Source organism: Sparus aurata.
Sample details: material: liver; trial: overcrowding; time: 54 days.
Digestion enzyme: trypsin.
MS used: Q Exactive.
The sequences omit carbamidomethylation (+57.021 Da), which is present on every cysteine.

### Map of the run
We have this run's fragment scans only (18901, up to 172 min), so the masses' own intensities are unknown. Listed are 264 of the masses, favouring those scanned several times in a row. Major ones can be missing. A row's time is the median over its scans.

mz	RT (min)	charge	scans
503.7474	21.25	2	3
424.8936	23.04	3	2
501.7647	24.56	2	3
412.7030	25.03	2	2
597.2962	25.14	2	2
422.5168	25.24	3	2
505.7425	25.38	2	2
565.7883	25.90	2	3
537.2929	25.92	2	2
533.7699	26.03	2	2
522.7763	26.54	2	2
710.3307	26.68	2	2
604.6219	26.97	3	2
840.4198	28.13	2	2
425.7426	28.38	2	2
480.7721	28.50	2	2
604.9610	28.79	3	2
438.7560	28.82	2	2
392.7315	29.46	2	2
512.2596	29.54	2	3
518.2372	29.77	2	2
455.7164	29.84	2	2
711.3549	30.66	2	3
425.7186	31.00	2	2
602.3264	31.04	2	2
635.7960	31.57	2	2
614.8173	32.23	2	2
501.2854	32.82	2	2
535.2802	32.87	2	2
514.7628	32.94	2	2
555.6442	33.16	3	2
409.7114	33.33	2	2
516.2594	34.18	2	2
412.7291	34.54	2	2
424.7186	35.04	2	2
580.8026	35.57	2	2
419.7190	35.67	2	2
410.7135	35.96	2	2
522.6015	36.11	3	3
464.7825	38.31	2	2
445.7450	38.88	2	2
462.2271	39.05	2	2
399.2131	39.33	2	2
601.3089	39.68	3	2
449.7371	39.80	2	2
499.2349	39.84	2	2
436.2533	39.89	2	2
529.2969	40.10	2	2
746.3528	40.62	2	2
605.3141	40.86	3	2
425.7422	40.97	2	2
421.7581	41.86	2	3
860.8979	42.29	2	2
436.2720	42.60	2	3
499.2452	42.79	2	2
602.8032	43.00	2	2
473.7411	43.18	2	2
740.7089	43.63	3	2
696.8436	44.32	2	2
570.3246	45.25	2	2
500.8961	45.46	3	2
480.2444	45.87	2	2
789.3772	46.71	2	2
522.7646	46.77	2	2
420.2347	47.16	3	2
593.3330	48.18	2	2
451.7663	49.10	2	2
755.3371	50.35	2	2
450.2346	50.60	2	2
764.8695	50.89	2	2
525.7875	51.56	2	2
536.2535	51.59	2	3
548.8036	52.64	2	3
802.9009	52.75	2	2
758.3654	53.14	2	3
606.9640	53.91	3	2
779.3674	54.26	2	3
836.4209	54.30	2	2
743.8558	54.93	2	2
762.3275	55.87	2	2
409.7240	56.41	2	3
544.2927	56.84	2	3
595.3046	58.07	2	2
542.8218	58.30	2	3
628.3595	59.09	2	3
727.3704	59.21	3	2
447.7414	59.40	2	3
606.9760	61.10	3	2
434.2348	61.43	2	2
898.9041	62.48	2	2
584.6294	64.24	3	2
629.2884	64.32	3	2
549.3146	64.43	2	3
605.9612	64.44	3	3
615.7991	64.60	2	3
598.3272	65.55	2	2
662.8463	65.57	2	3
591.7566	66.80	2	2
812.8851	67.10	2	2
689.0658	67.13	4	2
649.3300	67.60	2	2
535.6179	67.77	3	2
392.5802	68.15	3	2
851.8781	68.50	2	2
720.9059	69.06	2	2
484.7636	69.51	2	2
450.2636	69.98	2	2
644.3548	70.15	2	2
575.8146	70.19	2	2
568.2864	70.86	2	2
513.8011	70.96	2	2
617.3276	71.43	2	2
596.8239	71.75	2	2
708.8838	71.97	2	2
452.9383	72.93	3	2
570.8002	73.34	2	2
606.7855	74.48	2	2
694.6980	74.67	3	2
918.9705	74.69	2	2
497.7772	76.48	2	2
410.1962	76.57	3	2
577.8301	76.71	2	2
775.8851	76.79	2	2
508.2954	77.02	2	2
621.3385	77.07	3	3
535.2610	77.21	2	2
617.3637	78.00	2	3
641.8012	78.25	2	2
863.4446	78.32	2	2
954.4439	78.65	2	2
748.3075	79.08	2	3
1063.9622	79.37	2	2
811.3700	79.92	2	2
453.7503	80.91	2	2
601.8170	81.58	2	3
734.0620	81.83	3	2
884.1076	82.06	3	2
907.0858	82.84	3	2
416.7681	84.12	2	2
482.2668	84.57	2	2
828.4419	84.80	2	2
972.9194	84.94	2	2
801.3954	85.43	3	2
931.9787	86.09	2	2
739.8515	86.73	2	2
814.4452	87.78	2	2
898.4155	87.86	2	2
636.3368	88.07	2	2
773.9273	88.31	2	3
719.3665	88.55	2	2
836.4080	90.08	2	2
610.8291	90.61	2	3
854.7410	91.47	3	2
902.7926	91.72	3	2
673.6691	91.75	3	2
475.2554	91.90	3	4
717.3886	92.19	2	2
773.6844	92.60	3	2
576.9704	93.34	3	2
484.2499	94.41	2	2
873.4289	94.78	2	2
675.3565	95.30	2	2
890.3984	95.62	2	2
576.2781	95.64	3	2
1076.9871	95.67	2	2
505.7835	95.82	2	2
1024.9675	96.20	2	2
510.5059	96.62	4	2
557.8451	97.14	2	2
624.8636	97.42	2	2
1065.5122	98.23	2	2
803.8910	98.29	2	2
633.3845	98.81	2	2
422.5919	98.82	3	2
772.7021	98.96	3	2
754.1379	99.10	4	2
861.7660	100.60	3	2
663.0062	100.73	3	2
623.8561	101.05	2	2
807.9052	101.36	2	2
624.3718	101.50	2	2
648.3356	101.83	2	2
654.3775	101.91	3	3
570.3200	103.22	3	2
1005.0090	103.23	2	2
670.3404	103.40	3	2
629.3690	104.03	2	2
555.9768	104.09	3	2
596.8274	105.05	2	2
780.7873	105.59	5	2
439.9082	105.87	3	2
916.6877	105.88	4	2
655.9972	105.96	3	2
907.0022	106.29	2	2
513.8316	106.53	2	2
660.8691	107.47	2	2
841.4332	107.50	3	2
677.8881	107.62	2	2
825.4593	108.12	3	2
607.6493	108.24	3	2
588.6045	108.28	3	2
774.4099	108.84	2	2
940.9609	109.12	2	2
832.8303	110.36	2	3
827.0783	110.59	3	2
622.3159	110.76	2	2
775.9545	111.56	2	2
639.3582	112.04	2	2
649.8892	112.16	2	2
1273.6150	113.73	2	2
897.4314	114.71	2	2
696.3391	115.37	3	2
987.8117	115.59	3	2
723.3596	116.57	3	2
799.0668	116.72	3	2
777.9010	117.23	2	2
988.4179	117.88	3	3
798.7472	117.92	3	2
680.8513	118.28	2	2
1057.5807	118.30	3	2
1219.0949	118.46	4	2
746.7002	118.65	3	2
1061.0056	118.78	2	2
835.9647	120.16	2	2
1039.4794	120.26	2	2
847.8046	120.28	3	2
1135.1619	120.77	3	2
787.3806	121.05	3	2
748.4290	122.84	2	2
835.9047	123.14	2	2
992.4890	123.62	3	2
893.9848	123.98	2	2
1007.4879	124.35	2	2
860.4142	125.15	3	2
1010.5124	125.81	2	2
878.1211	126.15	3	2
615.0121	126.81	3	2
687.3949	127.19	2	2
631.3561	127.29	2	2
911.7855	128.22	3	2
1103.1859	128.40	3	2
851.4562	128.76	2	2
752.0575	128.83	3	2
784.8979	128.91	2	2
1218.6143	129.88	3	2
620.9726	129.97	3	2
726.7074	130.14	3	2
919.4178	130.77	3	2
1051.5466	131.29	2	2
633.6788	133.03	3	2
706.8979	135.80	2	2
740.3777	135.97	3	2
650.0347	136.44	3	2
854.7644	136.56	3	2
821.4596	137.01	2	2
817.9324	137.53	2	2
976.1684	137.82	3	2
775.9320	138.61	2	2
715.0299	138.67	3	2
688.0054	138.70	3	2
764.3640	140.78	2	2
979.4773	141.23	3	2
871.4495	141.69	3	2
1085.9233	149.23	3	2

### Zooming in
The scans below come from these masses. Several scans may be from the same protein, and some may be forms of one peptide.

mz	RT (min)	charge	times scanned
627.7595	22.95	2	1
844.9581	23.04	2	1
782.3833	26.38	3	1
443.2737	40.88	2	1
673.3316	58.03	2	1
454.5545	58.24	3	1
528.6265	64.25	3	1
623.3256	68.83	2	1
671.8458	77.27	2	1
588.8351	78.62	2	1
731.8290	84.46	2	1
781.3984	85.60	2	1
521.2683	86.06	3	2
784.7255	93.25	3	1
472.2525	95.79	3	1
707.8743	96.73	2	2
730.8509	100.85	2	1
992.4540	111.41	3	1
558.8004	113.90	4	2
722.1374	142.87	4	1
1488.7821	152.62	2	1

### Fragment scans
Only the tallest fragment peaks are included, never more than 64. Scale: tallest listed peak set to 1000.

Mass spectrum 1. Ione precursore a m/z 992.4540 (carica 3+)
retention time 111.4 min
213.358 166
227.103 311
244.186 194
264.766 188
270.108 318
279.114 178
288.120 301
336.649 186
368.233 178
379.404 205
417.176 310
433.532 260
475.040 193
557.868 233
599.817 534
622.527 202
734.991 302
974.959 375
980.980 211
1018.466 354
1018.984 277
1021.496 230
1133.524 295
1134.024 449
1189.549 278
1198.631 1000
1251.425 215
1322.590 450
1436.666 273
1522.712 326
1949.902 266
Peptide: AESFFQTESPELSSIGDEEETMRVEK (confidence 0.90)
Peak identities:
ion	m/z
b3-18	270.108
b3	288.120
b4-18	417.176
y17^2	974.959
y18^2	1018.466
y8	1021.496
y20^2	1133.524
y20^2 13C	1134.024
y11	1322.590
y13	1522.712

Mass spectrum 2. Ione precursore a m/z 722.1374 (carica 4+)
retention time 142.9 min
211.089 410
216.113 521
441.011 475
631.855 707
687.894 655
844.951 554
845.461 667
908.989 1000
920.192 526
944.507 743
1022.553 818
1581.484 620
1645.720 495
Peptide: GWGESVIIGVAGAGQEISTRPFQLVTGR (confidence 0.60)
Peak identities:
ion	m/z
a2	216.113
y12^2	687.894
y15^2	844.951
y17^2	908.989
y18^2	944.507
y20^2	1022.553

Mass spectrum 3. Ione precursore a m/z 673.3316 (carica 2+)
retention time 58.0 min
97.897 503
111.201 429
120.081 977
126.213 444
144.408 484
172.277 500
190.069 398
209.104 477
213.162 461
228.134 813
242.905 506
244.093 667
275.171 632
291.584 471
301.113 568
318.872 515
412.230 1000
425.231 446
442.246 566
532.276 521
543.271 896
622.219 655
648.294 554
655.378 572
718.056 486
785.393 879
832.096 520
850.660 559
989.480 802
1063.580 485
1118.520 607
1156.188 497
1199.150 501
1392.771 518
Peptide: INEGFELMHAGK (confidence 0.99)
Peak identities:
ion	m/z
F immonium	120.081
b2	228.134
y3	275.171
int. NEG	301.113
y4	412.230
y5	543.271
y7	785.393
y9	989.480
y10	1118.520

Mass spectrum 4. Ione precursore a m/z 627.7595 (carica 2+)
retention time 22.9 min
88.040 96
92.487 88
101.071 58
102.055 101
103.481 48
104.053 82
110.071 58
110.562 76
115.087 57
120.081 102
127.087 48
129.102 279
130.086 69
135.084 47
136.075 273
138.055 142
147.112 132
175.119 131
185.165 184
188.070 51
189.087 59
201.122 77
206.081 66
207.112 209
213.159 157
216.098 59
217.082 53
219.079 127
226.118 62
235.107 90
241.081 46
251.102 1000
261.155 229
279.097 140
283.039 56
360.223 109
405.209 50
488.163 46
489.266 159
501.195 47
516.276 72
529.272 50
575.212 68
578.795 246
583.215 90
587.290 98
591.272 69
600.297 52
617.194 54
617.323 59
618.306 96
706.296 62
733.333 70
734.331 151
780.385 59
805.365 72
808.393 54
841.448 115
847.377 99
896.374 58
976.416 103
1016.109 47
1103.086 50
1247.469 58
Peptide: DYENDEEVNK (confidence 0.99)
Peak identities:
ion	m/z
a1	88.040
E immonium	102.055
y1-18	129.102
y1-17	130.086
Y immonium	136.075
y1	147.112
a2	251.102
y2	261.155
b2	279.097
y3	360.223
int. ENDE	488.163
y4	489.266
y5-18	600.297
y5	618.306
y6	733.333
y7	847.377
y8	976.416

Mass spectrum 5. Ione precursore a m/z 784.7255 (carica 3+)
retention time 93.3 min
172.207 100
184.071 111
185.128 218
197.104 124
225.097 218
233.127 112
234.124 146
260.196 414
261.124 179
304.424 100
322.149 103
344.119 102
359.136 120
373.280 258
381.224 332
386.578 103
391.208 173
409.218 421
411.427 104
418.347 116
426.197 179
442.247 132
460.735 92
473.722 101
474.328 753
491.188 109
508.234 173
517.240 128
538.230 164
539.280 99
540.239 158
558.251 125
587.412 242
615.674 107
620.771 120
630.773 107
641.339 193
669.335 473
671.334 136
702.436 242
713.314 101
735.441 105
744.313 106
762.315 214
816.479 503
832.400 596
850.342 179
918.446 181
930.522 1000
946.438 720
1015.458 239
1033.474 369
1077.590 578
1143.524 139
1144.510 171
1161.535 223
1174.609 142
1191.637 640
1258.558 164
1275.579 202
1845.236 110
Peptide: AISHPYYNSQNFNNDITLLK (confidence 0.99)
Peak identities:
ion	m/z
b2	185.128
int. SH-28	197.104
int. SH	225.097
int. PY-28	233.127
y2	260.196
int. PY	261.124
int. SHP	322.149
int. NND	344.119
y3	373.280
a4	381.224
b4-18	391.208
b4	409.218
b8^2	473.722
y4	474.328
int. FNND	491.188
b9-18^2	508.234
b9^2	517.240
int. PYYN	538.230
y5	587.412
a6	641.339
b6	669.335
y6	702.436
y7	816.479
b7	832.400
a8	918.446
y8	930.522
b8	946.438
b9-18	1015.458
b9	1033.474
y9	1077.590
b10-18	1143.524
b10-17	1144.510
b10	1161.535
y10-17	1174.609
y10	1191.637
b11-17	1258.558
b11	1275.579

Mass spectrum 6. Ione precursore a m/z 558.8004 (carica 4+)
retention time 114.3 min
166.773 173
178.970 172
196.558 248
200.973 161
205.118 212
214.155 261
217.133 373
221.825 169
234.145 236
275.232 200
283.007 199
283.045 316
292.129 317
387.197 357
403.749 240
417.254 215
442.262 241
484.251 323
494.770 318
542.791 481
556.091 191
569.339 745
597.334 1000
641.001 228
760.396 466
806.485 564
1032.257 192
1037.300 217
Peptide: TREPLYQLFPHGDVVFVSK (confidence 0.90)
Peak identities:
ion	m/z
y2	234.145
b3	387.197
b4	484.251
y10^2	542.791
a5	569.339
b5	597.334
b6	760.396

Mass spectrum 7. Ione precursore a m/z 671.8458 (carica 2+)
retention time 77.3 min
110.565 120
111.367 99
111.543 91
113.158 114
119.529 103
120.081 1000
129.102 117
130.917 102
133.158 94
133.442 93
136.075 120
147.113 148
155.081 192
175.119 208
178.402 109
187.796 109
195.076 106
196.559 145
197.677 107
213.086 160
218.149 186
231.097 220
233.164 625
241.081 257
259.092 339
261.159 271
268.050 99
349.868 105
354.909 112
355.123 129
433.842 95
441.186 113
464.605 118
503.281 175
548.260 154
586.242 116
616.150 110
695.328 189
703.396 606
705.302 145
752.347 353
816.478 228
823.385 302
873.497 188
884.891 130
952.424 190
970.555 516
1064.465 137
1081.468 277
Peptide: EENPGISIGDIAK (confidence 0.99)
Peak identities:
ion	m/z
y1-18	129.102
y1	147.113
y2	218.149
a2	231.097
b2-18	241.081
b2	259.092
b3-18	355.123
y5	503.281
y7	703.396
y8	816.478
b8-17	823.385
y9	873.497
y10	970.555

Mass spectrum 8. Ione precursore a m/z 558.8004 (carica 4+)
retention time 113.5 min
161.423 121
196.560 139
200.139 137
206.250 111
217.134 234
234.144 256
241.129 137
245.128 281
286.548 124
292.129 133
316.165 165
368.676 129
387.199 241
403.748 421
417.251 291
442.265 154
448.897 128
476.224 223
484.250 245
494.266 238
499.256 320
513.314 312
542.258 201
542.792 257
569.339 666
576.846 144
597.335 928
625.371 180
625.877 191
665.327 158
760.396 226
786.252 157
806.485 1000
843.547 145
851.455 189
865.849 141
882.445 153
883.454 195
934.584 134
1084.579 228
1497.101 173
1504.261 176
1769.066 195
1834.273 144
The same precursor as scan 6. The peaks in common include that scan's b3, b4, b5, b6, y2 and y10^2.
Peptide: TREPLYQLFPHGDVVFVSK (confidence 0.90)
Peak identities:
ion	m/z
y2	234.144
b2-17	241.129
b3	387.199
b4	484.250
y9^2	494.266
y10^2	542.792
a5	569.339
b5	597.335
b6	760.396
y10	1084.579
Likely co-fragmented peptide: EAGVHAFLGVPFAKPPVGPALR/4 at m/z 558.32, with y5 513.314, y8 806.485, b9 882.445, y9 934.584

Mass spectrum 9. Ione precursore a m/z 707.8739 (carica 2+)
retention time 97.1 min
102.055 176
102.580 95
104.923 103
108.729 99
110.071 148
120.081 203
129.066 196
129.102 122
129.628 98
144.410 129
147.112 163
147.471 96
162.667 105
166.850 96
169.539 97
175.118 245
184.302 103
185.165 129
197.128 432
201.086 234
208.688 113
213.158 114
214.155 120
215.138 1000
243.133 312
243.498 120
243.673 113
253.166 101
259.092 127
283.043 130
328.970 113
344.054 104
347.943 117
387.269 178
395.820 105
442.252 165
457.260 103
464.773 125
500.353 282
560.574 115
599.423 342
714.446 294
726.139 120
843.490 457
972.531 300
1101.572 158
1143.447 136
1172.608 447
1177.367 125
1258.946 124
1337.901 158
Peptide: EIAEEEDVLVLR (confidence 0.99)
Peak identities:
ion	m/z
a1	102.055
y1	175.118
int. VL-28	185.165
int. AE	201.086
int. VL	213.158
a2	215.138
b2	243.133
int. EE	259.092
y3	387.269
y4	500.353
y5	599.423
y6	714.446
y7	843.490
y8	972.531
y9	1101.572
y10	1172.608

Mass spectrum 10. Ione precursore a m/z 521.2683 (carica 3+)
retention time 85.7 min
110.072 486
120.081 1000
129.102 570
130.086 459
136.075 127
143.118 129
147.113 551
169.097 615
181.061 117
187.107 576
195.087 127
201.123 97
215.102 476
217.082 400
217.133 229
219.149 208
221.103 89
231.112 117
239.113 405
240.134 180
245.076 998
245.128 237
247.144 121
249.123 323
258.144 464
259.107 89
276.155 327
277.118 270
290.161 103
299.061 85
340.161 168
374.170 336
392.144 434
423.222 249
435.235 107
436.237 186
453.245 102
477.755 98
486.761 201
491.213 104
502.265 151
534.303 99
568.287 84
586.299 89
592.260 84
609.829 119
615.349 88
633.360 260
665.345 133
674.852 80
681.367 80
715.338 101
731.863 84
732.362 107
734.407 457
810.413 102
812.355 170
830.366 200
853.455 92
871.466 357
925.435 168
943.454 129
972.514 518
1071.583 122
Peptide: VDEFVTHTLPFEK (confidence 0.99)
Peak identities:
ion	m/z
H immonium	110.072
F immonium	120.081
y1-18	129.102
y1-17	130.086
y1	147.113
a2	187.107
int. VT	201.123
b2	215.102
int. DE-28	217.082
int. PF-28	217.133
int. FV-28	219.149
int. TH-18	221.103
int. TH	239.113
int. DE	245.076
int. PF	245.128
int. FV	247.144
int. EF-28	249.123
y2-18	258.144
int. EF-18	259.107
y2	276.155
int. EF	277.118
int. THT	340.161
int. PFE	374.170
int. DEF	392.144
y3	423.222
y7^2	436.237
int. THTL	453.245
y8-18^2	477.755
y8^2	486.761
b4	491.213
y4-18	502.265
y10^2	609.829
y5-18	615.349
y5	633.360
y11-18^2	665.345
y12^2	731.863
y12^2 13C	732.362
y6	734.407
y7-18	853.455
y7	871.466
y8	972.514
y9	1071.583

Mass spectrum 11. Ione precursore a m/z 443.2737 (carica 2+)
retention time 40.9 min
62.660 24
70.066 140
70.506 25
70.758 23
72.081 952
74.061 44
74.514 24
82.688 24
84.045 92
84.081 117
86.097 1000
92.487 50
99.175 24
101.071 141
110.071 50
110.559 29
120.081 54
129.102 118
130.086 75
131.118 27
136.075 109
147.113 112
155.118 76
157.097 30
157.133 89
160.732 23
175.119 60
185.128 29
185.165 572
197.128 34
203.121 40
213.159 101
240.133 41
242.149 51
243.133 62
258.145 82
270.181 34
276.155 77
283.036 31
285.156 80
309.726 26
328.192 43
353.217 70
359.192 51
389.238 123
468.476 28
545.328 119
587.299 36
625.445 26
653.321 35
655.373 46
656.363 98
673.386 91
Peptide: VLQGVLEK (confidence 0.98)
Peak identities:
ion	m/z
V immonium	72.081
E-18 immonium	84.045
K-17 immonium	84.081
L/I immonium	86.097
Q immonium	101.071
y1-18	129.102
y1-17	130.086
y1	147.113
int. GV	157.097
a2	185.165
b2	213.159
int. LQ	242.149
int. LE	243.133
y2-18	258.145
int. GVL	270.181
y2	276.155
int. QGV	285.156
y6-18^2	328.192
y3	389.238
y5	545.328
y6-18	655.373
y6-17	656.363
y6	673.386

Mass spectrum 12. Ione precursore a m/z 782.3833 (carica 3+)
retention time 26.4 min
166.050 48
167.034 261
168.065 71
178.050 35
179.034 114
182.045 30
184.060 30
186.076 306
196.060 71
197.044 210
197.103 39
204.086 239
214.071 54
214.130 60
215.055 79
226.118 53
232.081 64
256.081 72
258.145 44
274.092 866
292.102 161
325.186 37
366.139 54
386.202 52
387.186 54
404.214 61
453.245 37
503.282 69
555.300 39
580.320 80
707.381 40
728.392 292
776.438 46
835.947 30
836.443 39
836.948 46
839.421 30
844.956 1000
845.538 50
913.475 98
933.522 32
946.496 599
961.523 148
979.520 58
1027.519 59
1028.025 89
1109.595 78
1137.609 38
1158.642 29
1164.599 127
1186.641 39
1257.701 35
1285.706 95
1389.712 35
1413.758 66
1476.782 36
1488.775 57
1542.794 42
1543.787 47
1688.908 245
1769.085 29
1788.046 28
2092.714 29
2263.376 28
Peptide: GRPT(O-HexNAc1Hex1NeuAc1)PAPVGQPQVQEK (confidence 0.90)
Peak identities:
ion	m/z
ox HexNAc-2H2O	168.065
ox HexNAc-H2O	186.076
b2-17	197.103
ox HexNAc	204.086
b2	214.130
int. QP	226.118
y2-18	258.145
ox NeuAc-H2O	274.092
ox NeuAc	292.102
int. PQV	325.186
ox HexHexNAc	366.139
y3-18	386.202
y3-17	387.186
y3	404.214
int. QPQV	453.245
y4	503.282
y10^2	555.300
b6	580.320
b14^2	707.381
y6	728.392
b8	776.438
y7-17	839.421
Y0^2	844.956
y8	913.475
a10	933.522
Y1^2	946.496
b10	961.523
y10	1109.595
a12	1158.642
b12	1186.641
a13	1257.701
b13	1285.706
b14	1413.758
b15	1542.794
b15 13C	1543.787
Y0	1688.908

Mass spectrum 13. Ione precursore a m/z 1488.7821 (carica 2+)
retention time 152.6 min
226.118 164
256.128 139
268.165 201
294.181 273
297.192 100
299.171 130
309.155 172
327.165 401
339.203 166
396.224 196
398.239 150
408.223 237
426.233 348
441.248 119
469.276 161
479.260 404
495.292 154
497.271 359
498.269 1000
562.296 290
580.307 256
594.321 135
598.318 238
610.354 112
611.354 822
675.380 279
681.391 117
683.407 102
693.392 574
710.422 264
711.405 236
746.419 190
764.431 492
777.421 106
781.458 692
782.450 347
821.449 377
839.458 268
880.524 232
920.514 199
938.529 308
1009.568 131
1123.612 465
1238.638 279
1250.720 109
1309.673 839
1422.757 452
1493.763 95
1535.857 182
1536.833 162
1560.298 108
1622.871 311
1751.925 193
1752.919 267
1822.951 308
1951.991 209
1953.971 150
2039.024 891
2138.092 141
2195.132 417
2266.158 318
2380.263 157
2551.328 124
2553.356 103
Peptide: TGPAVATLAGVSEAESLIADNEVAVIGFFK (confidence 0.99)
Peak identities:
ion	m/z
int. GPA	226.118
b3	256.128
int. PAV	268.165
y2	294.181
a4	299.171
b4-18	309.155
b4	327.165
int. PAVA	339.203
a5	398.239
b5-18	408.223
b5	426.233
y3	441.248
a6	469.276
b6-18	479.260
b6	497.271
y4	498.269
b7-18	580.307
y5-17	594.321
b7	598.318
y5	611.354
a8	683.407
b8-18	693.392
y6	710.422
b8	711.405
b9-18	764.431
y7	781.458
b10-18	821.449
b10	839.458
y8	880.524
b11-18	920.514
b11	938.529
y9	1009.568
y10	1123.612
y11	1238.638
y12	1309.673
y13	1422.757
y15	1622.871
y16	1751.925
y16 13C	1752.919
y17	1822.951
y18	1951.991
y19	2039.024
y20	2138.092
y21	2195.132
y22	2266.158
y25	2551.328

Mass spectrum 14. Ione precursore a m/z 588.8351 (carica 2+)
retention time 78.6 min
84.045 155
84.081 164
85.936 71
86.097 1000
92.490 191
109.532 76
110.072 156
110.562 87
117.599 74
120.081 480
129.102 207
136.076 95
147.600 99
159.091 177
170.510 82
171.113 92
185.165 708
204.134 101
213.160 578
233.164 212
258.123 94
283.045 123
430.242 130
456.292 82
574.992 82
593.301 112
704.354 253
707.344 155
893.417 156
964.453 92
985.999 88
Peptide: LVFLGEQSVGK (confidence 0.60)
Peak identities:
ion	m/z
E-18 immonium	84.045
K-17 immonium	84.081
L/I immonium	86.097
F immonium	120.081
y1-18	129.102
int. LG	171.113
a2	185.165
y2	204.134
b2	213.160
y7	704.354

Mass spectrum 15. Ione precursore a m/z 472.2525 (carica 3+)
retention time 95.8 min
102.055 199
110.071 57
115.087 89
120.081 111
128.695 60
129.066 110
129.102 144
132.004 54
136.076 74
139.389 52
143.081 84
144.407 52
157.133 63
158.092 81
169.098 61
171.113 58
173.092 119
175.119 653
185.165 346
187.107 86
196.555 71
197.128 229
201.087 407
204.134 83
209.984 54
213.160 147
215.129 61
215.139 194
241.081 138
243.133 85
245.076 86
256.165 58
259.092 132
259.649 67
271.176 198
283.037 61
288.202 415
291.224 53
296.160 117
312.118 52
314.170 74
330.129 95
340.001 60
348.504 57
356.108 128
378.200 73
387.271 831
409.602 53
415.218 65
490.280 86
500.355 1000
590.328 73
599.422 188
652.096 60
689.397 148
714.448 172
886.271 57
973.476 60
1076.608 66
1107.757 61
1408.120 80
The same neutral mass as scan 9, at another charge. Recurring here: scan 9's b2, y1, y3, y4, y5 and y6.
Peptide: EIAEEEDVLVLR (confidence 0.99)
Peak identities:
ion	m/z
a1	102.055
y1-17	158.092
int. AE-28	173.092
y1	175.119
int. VL-28	185.165
int. AE	201.087
int. VL	213.160
a2	215.139
int. EE-18	241.081
b2	243.133
int. ED	245.076
int. EE	259.092
y2-17	271.176
y2	288.202
b3-18	296.160
int. AEE-18	312.118
b3	314.170
int. AEE	330.129
y3	387.271
y4	500.355
y5	599.422
y6	714.448

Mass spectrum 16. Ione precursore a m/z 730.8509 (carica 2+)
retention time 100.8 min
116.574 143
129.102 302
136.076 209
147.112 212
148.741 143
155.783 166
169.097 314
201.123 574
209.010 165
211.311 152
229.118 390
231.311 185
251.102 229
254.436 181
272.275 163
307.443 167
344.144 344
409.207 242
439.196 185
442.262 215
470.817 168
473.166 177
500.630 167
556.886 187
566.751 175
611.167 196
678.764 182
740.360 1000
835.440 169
Peptide: VEDYTLPAYFDK (confidence 0.90)
Peak identities:
ion	m/z
y1-18	129.102
Y immonium	136.076
y1	147.112
int. PA	169.097
a2	201.123
b2	229.118
b3	344.144
y3	409.207
y6	740.360
y7-18	835.440

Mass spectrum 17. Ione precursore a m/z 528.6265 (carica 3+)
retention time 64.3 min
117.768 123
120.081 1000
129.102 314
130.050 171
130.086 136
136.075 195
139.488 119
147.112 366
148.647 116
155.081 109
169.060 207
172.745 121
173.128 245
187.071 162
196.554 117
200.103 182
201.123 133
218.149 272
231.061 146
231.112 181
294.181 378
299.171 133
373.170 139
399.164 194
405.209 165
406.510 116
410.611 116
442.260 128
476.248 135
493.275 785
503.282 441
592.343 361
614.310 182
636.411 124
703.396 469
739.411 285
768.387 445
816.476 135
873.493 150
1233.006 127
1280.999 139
Relative to scan 7, this peptide measures about 241.18 Da heavier. Shared peaks include that scan's y1, y2, y5, y7, y8 and y9.
Peptide: IKEENPGISIGDIAK (confidence 0.99)
Peak identities:
ion	m/z
y1-18	129.102
y1-17	130.086
y1	147.112
y2-17	201.123
y2	218.149
int. SIGD	373.170
b9-17^2	476.248
y5	503.282
b5	614.310
y7	703.396
b7	768.387
y8	816.476
y9	873.493

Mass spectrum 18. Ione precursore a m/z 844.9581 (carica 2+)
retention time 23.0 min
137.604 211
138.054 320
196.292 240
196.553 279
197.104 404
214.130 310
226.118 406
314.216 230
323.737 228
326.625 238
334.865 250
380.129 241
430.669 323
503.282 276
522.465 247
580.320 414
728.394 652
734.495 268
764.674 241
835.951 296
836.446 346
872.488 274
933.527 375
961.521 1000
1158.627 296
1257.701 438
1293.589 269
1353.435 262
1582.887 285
Peptide: GRPTPAPVGQPQVQEK (confidence 0.90)
Peak identities:
ion	m/z
b2-17	197.104
b2	214.130
y4	503.282
b6	580.320
y6	728.394
precursor-18^2	835.951
precursor-17^2	836.446
a10	933.527
b10	961.521

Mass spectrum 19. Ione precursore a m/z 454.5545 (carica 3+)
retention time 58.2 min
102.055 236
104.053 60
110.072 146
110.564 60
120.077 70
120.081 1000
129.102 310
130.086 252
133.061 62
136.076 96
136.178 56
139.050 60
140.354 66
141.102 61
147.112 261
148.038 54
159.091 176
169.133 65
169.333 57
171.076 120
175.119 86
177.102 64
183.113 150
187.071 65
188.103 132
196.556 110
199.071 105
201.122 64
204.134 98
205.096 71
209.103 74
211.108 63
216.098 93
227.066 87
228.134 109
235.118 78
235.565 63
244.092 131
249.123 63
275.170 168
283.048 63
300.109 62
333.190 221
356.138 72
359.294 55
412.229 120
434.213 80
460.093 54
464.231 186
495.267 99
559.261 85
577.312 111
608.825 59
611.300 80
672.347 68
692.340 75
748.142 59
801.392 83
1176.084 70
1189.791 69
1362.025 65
Compared with scan 3, this peptide measures about 15.99 Da heavier. The peaks in common include scan 3's b2, y3 and y4. Moved by the same mass: scan 3's y5 to 559.261, y7 to 801.392.
Peptide: INEGFELM(ox)HAGK (confidence 0.99)
Peak identities:
ion	m/z
E immonium	102.055
M immonium	104.053
H immonium	110.072
F immonium	120.081
y1-18	129.102
y1-17	130.086
y1	147.112
y2	204.134
b2-17	211.108
b2	228.134
y3	275.170
int. M(ox)HA	356.138
y4	412.229
y5-64	495.267
y5	559.261
y6	672.347
y7	801.392

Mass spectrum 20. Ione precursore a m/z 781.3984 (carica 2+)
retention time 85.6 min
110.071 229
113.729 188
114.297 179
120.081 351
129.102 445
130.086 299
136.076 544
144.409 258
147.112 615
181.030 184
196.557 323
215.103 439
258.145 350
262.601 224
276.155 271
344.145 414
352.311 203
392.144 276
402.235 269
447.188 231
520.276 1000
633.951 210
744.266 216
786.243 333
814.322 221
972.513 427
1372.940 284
Same neutral mass as scan 10, in a different charge state and at about the same time. The peaks in common include that scan's b2, y1, y2 and y8.
Peptide: VDEFVTHTLPFEK (confidence 0.99)
Peak identities:
ion	m/z
H immonium	110.071
F immonium	120.081
y1-18	129.102
y1-17	130.086
y1	147.112
b2	215.103
y2-18	258.145
y2	276.155
b3	344.145
int. DEF	392.144
y4	520.276
y8	972.513

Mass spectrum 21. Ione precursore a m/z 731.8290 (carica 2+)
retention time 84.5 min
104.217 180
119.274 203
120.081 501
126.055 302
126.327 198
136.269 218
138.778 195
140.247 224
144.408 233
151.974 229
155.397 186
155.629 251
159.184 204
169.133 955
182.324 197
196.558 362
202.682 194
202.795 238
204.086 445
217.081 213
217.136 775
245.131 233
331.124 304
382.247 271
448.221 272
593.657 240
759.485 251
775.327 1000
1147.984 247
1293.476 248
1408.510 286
Peptide: LMSQDIPDDWDK (confidence 0.60)
Peak identities:
ion	m/z
a2	217.136
b2	245.131
int. SQD	331.124
y3	448.221
y6	775.327

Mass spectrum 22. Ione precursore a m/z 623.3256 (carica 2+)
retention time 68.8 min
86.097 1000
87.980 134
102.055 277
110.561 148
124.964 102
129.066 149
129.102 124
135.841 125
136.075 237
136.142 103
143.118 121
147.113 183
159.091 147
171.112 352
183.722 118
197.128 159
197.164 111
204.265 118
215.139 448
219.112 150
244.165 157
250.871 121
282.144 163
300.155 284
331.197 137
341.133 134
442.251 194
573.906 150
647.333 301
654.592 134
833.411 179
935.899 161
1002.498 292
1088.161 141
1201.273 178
Peptide: LGELWSTQSPK (confidence 0.99)
Peak identities:
ion	m/z
L/I immonium	86.097
E immonium	102.055
y1-18	129.102
a2	143.118
y1	147.113
W immonium	159.091
b2	171.112
y2	244.165
b3-18	282.144
b3	300.155
y3	331.197
y6	647.333
y7	833.411
b9	1002.498

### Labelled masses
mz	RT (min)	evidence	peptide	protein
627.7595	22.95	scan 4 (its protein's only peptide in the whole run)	DYENDEEVNK	TRAPPC3 (rests on one peptide)
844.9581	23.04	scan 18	GRPTPAPVGQPQVQEK	fgb
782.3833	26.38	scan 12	GRPT(O-HexNAc1Hex1NeuAc1)PAPVGQPQVQEK	fgb
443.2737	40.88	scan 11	VLQGVLEK	fgb
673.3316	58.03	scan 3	INEGFELMHAGK	Alcohol dehydrogenase class-3 (P79896)
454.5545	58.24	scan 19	INEGFELM(ox)HAGK	Alcohol dehydrogenase class-3 (P79896)
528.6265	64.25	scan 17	IKEENPGISIGDIAK	HMGB2
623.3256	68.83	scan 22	LGELWSTQSPK	HMGB2
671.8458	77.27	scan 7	EENPGISIGDIAK	HMGB2
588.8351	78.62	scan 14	LVFLGEQSVGK (uncertain)	rab41, if the peptide is right
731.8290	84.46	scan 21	LMSQDIPDDWDK (uncertain)	P4HB, if the peptide is right
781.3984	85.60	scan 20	VDEFVTHTLPFEK	Alcohol dehydrogenase class-3 (P79896)
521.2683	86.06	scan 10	VDEFVTHTLPFEK	Alcohol dehydrogenase class-3 (P79896)
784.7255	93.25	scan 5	AISHPYYNSQNFNNDITLLK	CHTRI
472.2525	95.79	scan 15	EIAEEEDVLVLR	P4HB
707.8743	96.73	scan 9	EIAEEEDVLVLR	P4HB
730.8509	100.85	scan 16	VEDYTLPAYFDK	COX4I1
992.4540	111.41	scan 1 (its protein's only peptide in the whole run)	AESFFQTESPELSSIGDEEETMRVEK	apeh (rests on one peptide)
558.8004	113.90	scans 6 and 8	TREPLYQLFPHGDVVFVSK	KHK
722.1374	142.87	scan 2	GWGESVIIGVAGAGQEISTRPFQLVTGR (uncertain)	Alcohol dehydrogenase class-3 (P79896), if the peptide is right
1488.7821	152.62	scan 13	TGPAVATLAGVSEAESLIADNEVAVIGFFK	P4HB

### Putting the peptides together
- Scans 3, 10, 19 and 20: 2 peptides of Alcohol dehydrogenase class-3 (P79896). These scans cover residues 344-368 of its 376 residues. Scan 2 may belong here too.
- Scans 7, 17 and 22: 3 peptides of High mobility group protein B2 (HMGB2, A0A671UQI4). These scans cover residues 113-127 and 129-139 of its 216 residues.
- Scans 9, 13 and 15: 2 peptides of Protein disulfide-isomerase (P4HB, A0A671TLY7). These scans cover residues 17-28 and 131-160 of its 513 residues. Scan 21 may belong here too.
- Scans 11, 12 and 18: 2 peptides of Fibrinogen beta chain (fgb, A0A671UJ46). These scans cover residues 73-88 and 199-206 of its 493 residues.